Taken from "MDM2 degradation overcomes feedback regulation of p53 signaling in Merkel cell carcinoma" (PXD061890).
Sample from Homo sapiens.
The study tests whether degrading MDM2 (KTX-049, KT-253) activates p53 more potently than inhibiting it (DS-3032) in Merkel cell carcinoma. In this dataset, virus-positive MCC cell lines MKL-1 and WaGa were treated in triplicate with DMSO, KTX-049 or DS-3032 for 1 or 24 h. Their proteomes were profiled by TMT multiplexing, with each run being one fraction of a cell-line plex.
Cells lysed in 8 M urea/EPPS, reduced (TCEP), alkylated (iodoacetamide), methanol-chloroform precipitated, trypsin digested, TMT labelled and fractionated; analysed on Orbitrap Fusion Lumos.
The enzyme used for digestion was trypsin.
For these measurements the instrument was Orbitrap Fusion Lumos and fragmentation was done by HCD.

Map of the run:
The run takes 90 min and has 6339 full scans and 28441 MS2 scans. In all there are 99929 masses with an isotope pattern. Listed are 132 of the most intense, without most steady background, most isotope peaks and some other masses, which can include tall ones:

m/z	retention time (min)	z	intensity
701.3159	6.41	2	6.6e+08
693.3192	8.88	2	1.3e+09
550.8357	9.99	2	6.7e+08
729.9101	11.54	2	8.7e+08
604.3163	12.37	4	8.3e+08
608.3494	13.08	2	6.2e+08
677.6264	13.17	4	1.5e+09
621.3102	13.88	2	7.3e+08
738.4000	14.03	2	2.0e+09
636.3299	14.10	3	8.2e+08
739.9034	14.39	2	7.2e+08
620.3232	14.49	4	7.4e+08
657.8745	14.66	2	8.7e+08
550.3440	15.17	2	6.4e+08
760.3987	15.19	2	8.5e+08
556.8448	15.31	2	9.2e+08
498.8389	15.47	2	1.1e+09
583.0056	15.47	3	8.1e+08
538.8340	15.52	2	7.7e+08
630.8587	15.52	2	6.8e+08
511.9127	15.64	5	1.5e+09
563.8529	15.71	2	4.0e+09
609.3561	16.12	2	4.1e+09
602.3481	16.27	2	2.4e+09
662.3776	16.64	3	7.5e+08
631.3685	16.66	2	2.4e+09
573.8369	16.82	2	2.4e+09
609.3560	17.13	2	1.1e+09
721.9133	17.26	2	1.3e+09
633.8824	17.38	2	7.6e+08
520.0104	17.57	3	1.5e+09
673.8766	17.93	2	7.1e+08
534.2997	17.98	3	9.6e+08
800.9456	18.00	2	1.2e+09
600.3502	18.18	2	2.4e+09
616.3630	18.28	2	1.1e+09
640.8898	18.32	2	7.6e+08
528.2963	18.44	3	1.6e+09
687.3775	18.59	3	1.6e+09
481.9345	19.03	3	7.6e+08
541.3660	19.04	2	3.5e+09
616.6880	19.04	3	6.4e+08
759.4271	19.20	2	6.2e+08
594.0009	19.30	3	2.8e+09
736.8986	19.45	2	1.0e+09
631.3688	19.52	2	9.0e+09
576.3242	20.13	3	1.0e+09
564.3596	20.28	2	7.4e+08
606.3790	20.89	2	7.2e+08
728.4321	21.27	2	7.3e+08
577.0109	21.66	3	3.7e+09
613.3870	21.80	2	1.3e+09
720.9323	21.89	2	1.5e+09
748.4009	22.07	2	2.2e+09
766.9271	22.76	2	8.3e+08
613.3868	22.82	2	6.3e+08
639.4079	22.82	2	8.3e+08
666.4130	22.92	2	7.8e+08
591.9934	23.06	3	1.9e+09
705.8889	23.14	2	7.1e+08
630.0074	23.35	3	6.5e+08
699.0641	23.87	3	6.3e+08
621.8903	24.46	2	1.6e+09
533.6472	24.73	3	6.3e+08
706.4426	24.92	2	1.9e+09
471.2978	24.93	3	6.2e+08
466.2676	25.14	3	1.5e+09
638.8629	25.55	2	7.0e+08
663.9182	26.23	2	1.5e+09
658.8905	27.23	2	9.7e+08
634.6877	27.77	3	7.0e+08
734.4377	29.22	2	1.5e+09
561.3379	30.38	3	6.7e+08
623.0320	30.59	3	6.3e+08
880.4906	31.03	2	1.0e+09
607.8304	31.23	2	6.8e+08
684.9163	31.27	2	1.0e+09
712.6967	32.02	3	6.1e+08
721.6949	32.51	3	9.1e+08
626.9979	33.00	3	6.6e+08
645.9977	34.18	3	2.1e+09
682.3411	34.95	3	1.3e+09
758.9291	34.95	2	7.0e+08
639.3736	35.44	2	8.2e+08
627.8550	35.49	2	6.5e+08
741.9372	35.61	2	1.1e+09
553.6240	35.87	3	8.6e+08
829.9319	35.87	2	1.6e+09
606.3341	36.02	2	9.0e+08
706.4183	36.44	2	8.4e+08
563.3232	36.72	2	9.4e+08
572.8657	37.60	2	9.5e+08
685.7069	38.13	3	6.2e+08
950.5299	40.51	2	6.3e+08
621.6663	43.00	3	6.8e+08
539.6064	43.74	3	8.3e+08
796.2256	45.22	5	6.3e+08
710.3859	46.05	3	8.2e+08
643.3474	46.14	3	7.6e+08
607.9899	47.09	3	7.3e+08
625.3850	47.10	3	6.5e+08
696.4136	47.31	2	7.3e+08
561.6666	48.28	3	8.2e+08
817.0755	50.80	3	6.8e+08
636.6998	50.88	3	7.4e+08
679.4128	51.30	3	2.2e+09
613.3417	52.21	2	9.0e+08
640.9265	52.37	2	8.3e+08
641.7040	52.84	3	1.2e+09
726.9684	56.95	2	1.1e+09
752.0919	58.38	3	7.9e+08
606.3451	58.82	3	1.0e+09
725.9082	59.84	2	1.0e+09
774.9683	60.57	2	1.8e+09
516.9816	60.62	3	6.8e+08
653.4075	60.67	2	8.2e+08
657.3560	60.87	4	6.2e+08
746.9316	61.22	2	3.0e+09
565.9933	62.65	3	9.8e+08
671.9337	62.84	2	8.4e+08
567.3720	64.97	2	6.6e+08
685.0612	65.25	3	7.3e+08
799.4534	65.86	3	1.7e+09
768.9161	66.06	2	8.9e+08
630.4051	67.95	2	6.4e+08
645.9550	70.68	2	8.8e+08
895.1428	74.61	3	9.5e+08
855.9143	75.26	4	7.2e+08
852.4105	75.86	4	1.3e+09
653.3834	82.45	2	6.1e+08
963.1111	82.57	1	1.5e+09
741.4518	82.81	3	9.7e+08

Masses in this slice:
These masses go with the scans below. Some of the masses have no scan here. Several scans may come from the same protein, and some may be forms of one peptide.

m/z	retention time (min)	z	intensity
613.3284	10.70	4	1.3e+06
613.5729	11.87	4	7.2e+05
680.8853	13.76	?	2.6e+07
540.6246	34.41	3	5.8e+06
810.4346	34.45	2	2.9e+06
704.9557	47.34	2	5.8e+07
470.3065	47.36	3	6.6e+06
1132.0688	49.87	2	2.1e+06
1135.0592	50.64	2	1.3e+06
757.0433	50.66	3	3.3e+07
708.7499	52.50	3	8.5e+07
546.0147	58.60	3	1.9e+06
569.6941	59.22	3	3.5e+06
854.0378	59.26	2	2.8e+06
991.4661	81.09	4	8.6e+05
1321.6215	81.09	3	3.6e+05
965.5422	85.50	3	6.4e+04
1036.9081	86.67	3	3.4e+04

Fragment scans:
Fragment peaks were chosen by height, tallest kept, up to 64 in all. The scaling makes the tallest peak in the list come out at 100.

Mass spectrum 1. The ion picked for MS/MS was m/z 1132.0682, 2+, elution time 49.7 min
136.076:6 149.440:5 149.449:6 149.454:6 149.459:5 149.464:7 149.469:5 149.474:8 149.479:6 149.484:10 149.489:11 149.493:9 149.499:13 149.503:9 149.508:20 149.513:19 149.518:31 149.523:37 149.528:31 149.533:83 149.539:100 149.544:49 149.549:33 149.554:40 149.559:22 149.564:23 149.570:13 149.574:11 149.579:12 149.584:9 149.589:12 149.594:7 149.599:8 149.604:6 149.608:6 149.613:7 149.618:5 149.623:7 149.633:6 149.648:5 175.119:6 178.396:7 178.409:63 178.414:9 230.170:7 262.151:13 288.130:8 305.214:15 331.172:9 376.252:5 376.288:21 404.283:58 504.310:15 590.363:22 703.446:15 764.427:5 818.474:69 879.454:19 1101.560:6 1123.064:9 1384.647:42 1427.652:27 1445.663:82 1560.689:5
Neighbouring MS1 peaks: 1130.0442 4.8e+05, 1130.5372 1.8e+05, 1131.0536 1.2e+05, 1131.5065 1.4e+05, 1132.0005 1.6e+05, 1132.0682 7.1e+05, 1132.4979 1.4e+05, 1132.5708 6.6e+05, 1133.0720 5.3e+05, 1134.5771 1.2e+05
Fragment assignments:
1445.663 y13+
818.474 b4+
404.283 b1+
1427.652 y13-H2O+
590.363 b2+
376.288 a1+
703.446 b3+
305.214 intact tag
262.151 y2+
1123.064 precursor-H2O++
175.119 y1+
1560.689 y14+
Proposed peptide: (+304.21)-VWLDP(+15.99)NETNEIANANSR, probability 0.35
Source protein: Large ribosomal subunit protein eL19 (RPL19, P84098), if the peptide is right

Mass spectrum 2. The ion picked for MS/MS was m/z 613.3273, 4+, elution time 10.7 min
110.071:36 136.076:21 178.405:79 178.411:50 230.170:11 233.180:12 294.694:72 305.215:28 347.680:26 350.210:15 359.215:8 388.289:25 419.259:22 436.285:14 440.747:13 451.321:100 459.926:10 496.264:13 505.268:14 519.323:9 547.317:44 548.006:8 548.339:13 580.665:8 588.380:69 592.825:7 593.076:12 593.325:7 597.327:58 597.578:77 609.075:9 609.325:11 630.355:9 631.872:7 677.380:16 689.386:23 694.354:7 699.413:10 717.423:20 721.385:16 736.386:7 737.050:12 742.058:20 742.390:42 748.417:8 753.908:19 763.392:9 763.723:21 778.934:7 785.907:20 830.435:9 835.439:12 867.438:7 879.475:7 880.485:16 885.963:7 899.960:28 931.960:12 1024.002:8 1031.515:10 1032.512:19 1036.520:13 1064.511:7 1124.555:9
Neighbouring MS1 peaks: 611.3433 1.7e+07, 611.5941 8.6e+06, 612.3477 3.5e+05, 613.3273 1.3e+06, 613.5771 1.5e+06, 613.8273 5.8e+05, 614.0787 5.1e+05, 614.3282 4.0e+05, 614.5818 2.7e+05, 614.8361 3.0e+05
Fragment assignments:
451.321 y1+
597.578 precursor-CH4SO++++ M+1
294.694 y2++
588.380 y2+
597.327 precursor-CH4SO++++
547.317 b2+
110.071 imm. H
305.215 intact tag
419.259 b1+
136.076 imm. Y
785.907 b8++
717.423 y3+
880.485 y4+
677.380 internal-EK(+304.21)D
721.385 b7++
350.210 y3-H2O++
505.268 y5++
496.264 y5-H2O++
440.747 y4++
548.339 internal-K(+304.21)D
931.960 b10++
609.325 precursor-NH3++++ M+1
699.413 y3-H2O+
1124.555 y6+
630.355 b3-CH4SO+
830.435 b5-CH4SO+
519.323 a2+
609.075 precursor-NH3++++
359.215 y3++
748.417 internal-AEK(+304.21)D
694.354 b3+
778.934 y7++
867.438 b9++
Proposed peptide: (+304.21)-NQM(+15.99)AEK(+304.21)DEYEHK(+304.21), probability 0.99
Source protein: Heat shock-related 70 kDa protein 2 (HSPA2, P54652)

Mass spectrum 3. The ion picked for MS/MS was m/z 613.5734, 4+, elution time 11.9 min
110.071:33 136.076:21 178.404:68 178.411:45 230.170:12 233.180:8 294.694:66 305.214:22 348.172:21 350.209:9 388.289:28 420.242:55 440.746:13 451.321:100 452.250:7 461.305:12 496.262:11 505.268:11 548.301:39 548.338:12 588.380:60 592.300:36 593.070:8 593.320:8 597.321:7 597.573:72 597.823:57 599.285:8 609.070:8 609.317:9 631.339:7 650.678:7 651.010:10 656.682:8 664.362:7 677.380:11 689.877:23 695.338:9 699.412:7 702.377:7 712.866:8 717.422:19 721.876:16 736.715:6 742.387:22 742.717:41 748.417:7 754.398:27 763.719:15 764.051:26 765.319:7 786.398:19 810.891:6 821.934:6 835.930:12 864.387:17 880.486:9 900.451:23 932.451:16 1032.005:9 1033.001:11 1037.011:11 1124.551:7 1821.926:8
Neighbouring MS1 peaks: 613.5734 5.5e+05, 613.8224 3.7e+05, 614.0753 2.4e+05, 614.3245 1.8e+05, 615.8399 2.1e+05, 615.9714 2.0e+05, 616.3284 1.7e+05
Against scan 2, this peptide measures about 0.98 Da heavier. Shared peaks include scan 2's y1+, y2+, y2++, y3+, y4+, y4++, y5++ and y6+. Shifted by that mass, divided by the ion's charge: that scan's b1+ to 420.242, b2+ to 548.301, b3+ to 695.338, b7++ to 721.876, b8++ to 786.398.
Fragment assignments:
451.321 y1+
597.573 precursor-CH4SO++++
294.694 y2++
588.380 y2+
597.823 precursor-CH4SO++++ M+1
420.242 b1+
548.301 b2+
110.071 imm. H
305.214 intact tag
136.076 imm. Y
717.422 y3+
786.398 b8++
721.876 b7++
932.451 b10++
440.746 y4++
548.338 internal-K(+304.21)D
505.268 y5++
677.380 internal-EK(+304.21)D
496.262 y5-H2O++
350.209 y3-H2O++
880.486 y4+
695.338 b3+
609.317 precursor-NH3++++
609.070 precursor-H2O++++
712.866 b7-H2O++
1124.551 y6+
699.412 y3-H2O+
748.417 internal-AEK(+304.21)D
631.339 b3-CH4SO+
664.362 b6++
702.377 b4-CH4SO+
Proposed peptide: (+304.21)-N(+0.98)QM(+15.99)AEK(+304.21)DEYEHK(+304.21), probability 0.99
Source protein: Heat shock-related 70 kDa protein 2 (HSPA2, P54652)

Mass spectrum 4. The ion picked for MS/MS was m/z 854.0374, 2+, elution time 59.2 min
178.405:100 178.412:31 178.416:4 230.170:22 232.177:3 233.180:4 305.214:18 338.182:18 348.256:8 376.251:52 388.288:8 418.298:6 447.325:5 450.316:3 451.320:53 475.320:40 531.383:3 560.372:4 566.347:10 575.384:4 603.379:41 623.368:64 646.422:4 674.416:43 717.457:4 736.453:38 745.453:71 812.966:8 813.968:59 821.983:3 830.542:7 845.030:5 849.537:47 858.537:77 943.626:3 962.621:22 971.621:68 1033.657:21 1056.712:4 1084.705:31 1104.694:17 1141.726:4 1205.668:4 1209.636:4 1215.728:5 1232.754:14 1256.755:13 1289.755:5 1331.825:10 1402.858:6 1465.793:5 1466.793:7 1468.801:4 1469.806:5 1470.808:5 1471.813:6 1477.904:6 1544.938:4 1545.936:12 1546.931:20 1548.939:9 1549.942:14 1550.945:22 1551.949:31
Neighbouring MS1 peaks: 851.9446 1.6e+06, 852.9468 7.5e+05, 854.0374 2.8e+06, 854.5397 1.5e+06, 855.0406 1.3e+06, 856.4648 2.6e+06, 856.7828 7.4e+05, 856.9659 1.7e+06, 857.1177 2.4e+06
Fragment assignments:
858.537 b6+
745.453 b5+
971.621 b7+
623.368 y3+
451.320 y1+
376.251 b1+
849.537 y5+
674.416 b4+
603.379 b3+
475.320 b2+
736.453 y4+
1084.705 b8+
962.621 y6+
1033.657 y7+
305.214 intact tag
1104.694 y8+
1232.754 y9+
1256.755 b10+
566.347 y2+
1331.825 y10+
348.256 a1+
830.542 a6+
447.325 a2+
845.030 precursor-H2O++
1215.728 y9-NH3+
717.457 a5+
646.422 a4+
575.384 a3+
1141.726 b9+
1056.712 a8+
943.626 a7+
Proposed peptide: (+304.21)-AVQAAILIGDK(+304.21), probability 0.99
Source protein: Heat shock-related 70 kDa protein 2 (HSPA2, P54652)

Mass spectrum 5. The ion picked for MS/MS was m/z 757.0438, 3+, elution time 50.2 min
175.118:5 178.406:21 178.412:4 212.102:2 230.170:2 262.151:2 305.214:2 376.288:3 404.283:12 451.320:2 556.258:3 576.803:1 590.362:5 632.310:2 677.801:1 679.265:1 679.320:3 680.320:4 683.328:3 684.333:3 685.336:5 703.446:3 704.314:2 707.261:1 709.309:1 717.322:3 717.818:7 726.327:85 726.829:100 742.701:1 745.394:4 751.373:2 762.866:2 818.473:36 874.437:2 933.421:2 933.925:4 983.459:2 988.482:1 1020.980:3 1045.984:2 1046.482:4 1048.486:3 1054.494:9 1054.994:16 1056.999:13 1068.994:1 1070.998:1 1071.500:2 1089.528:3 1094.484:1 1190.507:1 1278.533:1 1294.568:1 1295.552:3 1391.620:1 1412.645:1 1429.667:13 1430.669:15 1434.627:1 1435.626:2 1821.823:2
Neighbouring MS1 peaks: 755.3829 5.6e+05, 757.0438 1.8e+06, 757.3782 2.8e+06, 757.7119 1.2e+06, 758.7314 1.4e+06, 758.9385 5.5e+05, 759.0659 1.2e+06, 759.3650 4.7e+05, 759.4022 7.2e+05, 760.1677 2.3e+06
Fragment assignments:
726.829 y13++ M+1
726.327 y13++
818.473 b4+
404.283 b1+
717.818 y13-NH3++
175.118 y1+
590.362 b2+
745.394 y7+
933.925 y16++ M+1
717.322 y13-H2O++
376.288 a1+
1089.528 y10+
703.446 b3+
933.421 y16++
305.214 intact tag
751.373 precursor-NH3+++
212.102 internal-PN
1435.626 y13-NH3+ M+1
262.151 y2+
874.437 y8+
632.310 y6+
1434.627 y13-NH3+
677.801 y12++
707.261 internal-PNE(+21.98)TNE
988.482 y9+
Proposed peptide: (+304.21)-VWLDPNETNEIANANSR, carrying a sodium ion in place of a proton (+21.982 Da) at an undetermined site, probability 0.90
Source protein: Large ribosomal subunit protein eL19 (RPL19, P84098)

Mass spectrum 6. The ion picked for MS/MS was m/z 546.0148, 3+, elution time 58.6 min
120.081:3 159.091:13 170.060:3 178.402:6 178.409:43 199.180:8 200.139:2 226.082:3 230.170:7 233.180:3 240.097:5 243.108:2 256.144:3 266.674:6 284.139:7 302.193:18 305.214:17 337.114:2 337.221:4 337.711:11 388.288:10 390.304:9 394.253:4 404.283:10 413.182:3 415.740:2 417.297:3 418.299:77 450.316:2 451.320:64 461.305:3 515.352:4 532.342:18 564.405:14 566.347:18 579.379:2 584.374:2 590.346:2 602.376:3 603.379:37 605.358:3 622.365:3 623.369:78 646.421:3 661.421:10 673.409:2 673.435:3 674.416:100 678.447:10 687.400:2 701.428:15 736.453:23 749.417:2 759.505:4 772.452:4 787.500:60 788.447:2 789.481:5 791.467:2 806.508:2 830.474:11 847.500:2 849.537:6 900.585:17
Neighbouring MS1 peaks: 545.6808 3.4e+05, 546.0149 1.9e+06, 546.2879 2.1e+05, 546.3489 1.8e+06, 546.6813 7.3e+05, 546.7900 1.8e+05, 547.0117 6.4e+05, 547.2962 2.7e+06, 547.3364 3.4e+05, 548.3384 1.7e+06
Relative to scan 4, this peptide measures about 71.04 Da lighter. Recurring here: scan 4's y1+, y2+, y3+, y4+ and y5+. Shifted by that mass: scan 4's b2+ to 404.283 (b1+ here), b3+ to 532.342 (b2+ here), b4+ to 603.379 (b3+ here), b5+ to 674.416 (b4+ here), b6+ to 787.500 (b5+ here).
Fragment assignments:
674.416 b4+
623.369 y3+
451.320 y1+
787.500 b5+
603.379 b3+
736.453 y4+
532.342 b2+
566.347 y2+
305.214 intact tag
900.585 b6+
404.283 b1+
849.537 y5+
759.505 a5+
646.421 a4+
605.358 y3-H2O+
Proposed peptide: (+304.21)-VQAAILIGDK(+304.21), probability 0.99
Source protein: Heat shock-related 70 kDa protein 2 (HSPA2, P54652)

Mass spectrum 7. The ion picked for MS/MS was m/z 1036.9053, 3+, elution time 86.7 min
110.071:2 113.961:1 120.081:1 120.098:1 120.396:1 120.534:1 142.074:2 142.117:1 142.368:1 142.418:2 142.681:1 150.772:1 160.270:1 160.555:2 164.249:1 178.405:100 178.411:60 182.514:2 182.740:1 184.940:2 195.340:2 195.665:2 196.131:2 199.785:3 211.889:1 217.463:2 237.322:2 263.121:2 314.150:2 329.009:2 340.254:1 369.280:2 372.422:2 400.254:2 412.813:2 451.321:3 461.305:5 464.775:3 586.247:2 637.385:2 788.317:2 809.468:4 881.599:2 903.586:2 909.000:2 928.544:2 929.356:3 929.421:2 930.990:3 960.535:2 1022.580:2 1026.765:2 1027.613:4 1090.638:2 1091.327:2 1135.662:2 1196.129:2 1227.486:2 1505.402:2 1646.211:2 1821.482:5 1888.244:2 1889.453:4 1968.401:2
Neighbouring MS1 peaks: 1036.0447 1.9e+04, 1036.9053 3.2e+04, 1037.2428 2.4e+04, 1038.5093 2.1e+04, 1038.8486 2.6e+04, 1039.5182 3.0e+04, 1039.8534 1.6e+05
Fragment assignments:
461.305 b2+
1027.613 b7+
809.468 y5+
451.321 y1+
1135.662 y8+
637.385 y3+
1022.580 y7+
928.544 b6+
120.081 imm. F
Proposed peptide: (+304.21)-GVPQIEVTFDIDANGILNVTAADK(+304.21), probability 0.90
Source protein: Heat shock-related 70 kDa protein 2 (HSPA2, P54652)

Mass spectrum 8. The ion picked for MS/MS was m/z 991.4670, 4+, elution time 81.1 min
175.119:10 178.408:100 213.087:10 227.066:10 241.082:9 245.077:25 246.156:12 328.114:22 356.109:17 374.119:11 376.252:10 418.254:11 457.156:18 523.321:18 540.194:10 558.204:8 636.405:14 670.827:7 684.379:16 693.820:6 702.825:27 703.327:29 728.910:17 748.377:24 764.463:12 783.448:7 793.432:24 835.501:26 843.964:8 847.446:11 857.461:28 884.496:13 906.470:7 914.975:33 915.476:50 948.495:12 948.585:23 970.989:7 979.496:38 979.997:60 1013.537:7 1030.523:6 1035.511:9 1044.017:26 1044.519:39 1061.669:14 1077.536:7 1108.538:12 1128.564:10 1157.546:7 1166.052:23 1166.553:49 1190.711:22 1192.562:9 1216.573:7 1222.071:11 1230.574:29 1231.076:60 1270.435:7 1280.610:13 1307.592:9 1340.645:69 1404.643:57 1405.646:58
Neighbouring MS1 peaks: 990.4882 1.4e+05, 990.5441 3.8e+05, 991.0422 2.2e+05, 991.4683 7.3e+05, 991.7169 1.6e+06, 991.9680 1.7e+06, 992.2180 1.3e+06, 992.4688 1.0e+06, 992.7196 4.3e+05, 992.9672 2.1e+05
Fragment assignments:
1340.645 y12-CH4SO+
979.997 b14++ M+1
1231.076 b18++ M+1
1405.646 y12+ M+1
1404.643 y12+
915.476 b13++ M+1
1166.553 b17++ M+1
1044.519 b15++ M+1
979.496 b14++
914.975 b13++
703.327 y12++ M+1
1230.574 b18++
857.461 b12++
702.825 y12++
835.501 b5+
1044.017 b15++
245.077 internal-DE
748.377 y6+
793.432 b11++
1166.052 b17++
948.585 b6+
1190.711 b8+
328.114 internal-PDD
457.156 internal-PDDE
523.321 b2+
356.109 internal-DEE-H2O
728.910 b10++
684.379 y6-CH4SO+
1061.669 b7+
636.405 b3+
884.496 y8-CH4SO+
1108.538 b16++
764.463 b4+
246.156 y2+
948.495 y8+
847.446 y7+
1222.071 b18-NH3++
374.119 internal-DEE
227.066 internal-DE-H2O
213.087 internal-PD
376.252 b1+
175.119 y1+
1128.564 y10-CH4SO+
1307.592 y11+
1035.511 b15-NH3++
1192.562 y10+
558.204 internal-PDDET
1077.536 y9+
1013.537 y9-CH4SO+
783.448 y7-CH4SO+
1157.546 b17-NH3++
970.989 b14-NH3++
670.827 y12-CH4SO++
693.820 y12-H2O++
Proposed peptide: (+304.21)-AFLQAILEHEEQDEEEDEVPDDETVNQM(+15.99)IAR, probability 0.99
Source protein: Isoform 2 of SWI/SNF-related matrix-associated actin-dependent regulator of chromatin subfamily A member 4 (SMARCA4, P51532-2)

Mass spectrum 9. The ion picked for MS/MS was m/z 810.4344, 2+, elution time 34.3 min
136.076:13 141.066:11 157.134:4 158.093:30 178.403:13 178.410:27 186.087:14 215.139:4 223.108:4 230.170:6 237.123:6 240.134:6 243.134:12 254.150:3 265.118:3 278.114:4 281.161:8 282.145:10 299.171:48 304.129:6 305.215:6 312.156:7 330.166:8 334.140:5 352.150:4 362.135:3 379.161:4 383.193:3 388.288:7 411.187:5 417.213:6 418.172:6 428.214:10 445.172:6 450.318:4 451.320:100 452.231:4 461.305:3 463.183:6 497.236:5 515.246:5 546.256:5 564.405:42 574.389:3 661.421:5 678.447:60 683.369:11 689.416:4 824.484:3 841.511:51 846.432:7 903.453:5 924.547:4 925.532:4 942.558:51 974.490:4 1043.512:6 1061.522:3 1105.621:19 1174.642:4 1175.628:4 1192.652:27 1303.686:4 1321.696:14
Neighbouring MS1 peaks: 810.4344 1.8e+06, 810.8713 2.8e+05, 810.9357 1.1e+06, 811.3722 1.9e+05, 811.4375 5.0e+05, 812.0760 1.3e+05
Fragment assignments:
451.320 y1+
678.447 y3+
841.511 y4+
942.558 y5+
299.171 b3+
564.405 y2+
158.093 a2+
1192.652 y7+
1105.621 y6+
186.087 b2+
1321.696 y8+
136.076 imm. Y
243.134 internal-LE
428.214 b4+
282.145 b3-NH3+
330.166 internal-LES
281.161 b3-H2O+
312.156 internal-LES-H2O
237.123 internal-YT-CO
305.215 intact tag
661.421 y3-NH3+
497.236 b5-H2O+
411.187 b4-NH3+
515.246 b5+
334.140 internal-SYT-H2O
1174.642 y7-H2O+
379.161 internal-TYN
1175.628 y7-NH3+
352.150 internal-SYT
925.532 y5-NH3+
1303.686 y8-H2O+
215.139 internal-LE-CO
278.114 internal-YN
924.547 y5-H2O+
824.484 y4-NH3+
265.118 internal-YT
Proposed peptide: NALESYTYNIK(+304.21), probability 0.99
Source protein: Heat shock-related 70 kDa protein 2 (HSPA2, P54652)

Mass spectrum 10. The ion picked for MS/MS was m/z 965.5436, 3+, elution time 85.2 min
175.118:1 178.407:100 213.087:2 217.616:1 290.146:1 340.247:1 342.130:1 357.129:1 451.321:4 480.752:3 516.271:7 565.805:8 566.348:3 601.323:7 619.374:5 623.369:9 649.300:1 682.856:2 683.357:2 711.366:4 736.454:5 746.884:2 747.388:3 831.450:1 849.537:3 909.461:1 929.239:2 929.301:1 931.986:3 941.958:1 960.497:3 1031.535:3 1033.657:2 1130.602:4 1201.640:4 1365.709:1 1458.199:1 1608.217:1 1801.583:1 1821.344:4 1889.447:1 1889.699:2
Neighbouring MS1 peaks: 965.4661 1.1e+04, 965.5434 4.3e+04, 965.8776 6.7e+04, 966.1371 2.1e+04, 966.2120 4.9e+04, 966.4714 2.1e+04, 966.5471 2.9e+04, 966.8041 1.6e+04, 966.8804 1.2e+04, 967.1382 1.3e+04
Compared with scan 4, this peptide measures about 1187.55 Da heavier. The peaks in common include scan 4's y1+, y2+, y3+, y4+, y5+ and y7+.
Fragment assignments:
623.369 y3+
736.454 y4+
619.374 b3+
1201.640 b9+
451.321 y1+
1130.602 b8+
960.497 b6+
849.537 y5+
566.348 y2+
1031.535 b7+
1033.657 y7+
342.130 internal-PDE
831.450 b5+
Proposed peptide: (+304.21)-SINPDEAVAYGAAVQAAILIGDK(+304.21), probability 0.99
Source protein: Heat shock-related 70 kDa protein 2 (HSPA2, P54652)

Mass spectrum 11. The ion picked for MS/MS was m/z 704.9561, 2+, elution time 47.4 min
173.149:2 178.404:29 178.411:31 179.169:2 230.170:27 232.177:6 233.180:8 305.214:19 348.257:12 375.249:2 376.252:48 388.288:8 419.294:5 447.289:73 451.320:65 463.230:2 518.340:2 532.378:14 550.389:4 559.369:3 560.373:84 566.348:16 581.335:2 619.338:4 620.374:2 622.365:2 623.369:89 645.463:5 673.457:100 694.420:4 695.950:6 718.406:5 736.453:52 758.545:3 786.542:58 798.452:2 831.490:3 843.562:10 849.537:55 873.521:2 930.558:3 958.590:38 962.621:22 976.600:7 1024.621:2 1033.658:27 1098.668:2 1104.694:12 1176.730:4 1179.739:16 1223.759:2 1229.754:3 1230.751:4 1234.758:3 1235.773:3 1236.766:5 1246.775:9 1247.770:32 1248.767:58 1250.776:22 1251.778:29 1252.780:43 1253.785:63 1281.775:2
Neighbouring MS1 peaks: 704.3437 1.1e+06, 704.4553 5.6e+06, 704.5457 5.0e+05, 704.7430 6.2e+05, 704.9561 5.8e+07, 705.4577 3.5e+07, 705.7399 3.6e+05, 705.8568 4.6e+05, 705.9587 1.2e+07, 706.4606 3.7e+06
Compared with scan 6, this peptide measures about 227.12 Da lighter. Shared peaks include scan 6's y1+, y2+, y3+, y4+ and y5+. Shifted by that mass: that scan's b3+ to 376.252 (b1+ here), b4+ to 447.289 (b2+ here), b5+ to 560.373 (b3+ here), b6+ to 673.457 (b4+ here).
Fragment assignments:
673.457 b4+
623.369 y3+
560.373 b3+
447.289 b2+
451.320 y1+
786.542 b5+
849.537 y5+
736.453 y4+
376.252 b1+
958.590 b7+
1033.658 y7+
962.621 y6+
305.214 intact tag
566.348 y2+
532.378 a3+
348.257 a1+
843.562 b6+
695.950 precursor-H2O++
645.463 a4+
419.294 a2+
758.545 a5+
Proposed peptide: (+304.21)-AAILIGDK(+304.21), probability 0.99
Source protein: Heat shock-related 70 kDa protein 2 (HSPA2, P54652)

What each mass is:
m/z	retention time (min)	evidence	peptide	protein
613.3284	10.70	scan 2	(+304.21)-NQM(+15.99)AEK(+304.21)DEYEHK(+304.21)	HSPA2
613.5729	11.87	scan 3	(+304.21)-N(+0.98)QM(+15.99)AEK(+304.21)DEYEHK(+304.21)	HSPA2
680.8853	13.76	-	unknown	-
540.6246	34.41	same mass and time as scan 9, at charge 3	NALESYTYNIK(+304.21)	HSPA2
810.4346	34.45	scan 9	NALESYTYNIK(+304.21)	HSPA2
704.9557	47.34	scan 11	(+304.21)-AAILIGDK(+304.21)	HSPA2
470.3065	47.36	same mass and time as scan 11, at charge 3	(+304.21)-AAILIGDK(+304.21)	HSPA2
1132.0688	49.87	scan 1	(+304.21)-VWLDP(+15.99)NETNEIANANSR (only a guess)	RPL19, if the peptide is right
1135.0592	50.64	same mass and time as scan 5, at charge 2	(+304.21)-VWLDPNETNEIANANSR plus a sodium ion in place of a proton (+21.982 Da), site not determined	RPL19
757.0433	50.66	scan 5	(+304.21)-VWLDPNETNEIANANSR with a sodium ion in place of a proton (+21.982 Da) (unlocalised)	RPL19
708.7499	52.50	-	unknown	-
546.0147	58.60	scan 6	(+304.21)-VQAAILIGDK(+304.21)	HSPA2
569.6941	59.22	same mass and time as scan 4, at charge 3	(+304.21)-AVQAAILIGDK(+304.21)	HSPA2
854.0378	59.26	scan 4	(+304.21)-AVQAAILIGDK(+304.21)	HSPA2
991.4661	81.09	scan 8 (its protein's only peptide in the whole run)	(+304.21)-AFLQAILEHEEQDEEEDEVPDDETVNQM(+15.99)IAR	SMARCA4 (rests on one peptide)
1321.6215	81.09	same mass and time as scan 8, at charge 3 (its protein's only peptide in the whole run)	(+304.21)-AFLQAILEHEEQDEEEDEVPDDETVNQM(+15.99)IAR	SMARCA4 (rests on one peptide)
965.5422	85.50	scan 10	(+304.21)-SINPDEAVAYGAAVQAAILIGDK(+304.21)	HSPA2
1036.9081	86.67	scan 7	(+304.21)-GVPQIEVTFDIDANGILNVTAADK(+304.21)	HSPA2

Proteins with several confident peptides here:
- Scans 2, 3, 4, 6, 7, 9, 10 and 11: 7 peptides of Heat shock-related 70 kDa protein 2 (HSPA2, P54652). These scans cover residues 365-387, 473-496, 543-553 and 587-598 of its 639 residues.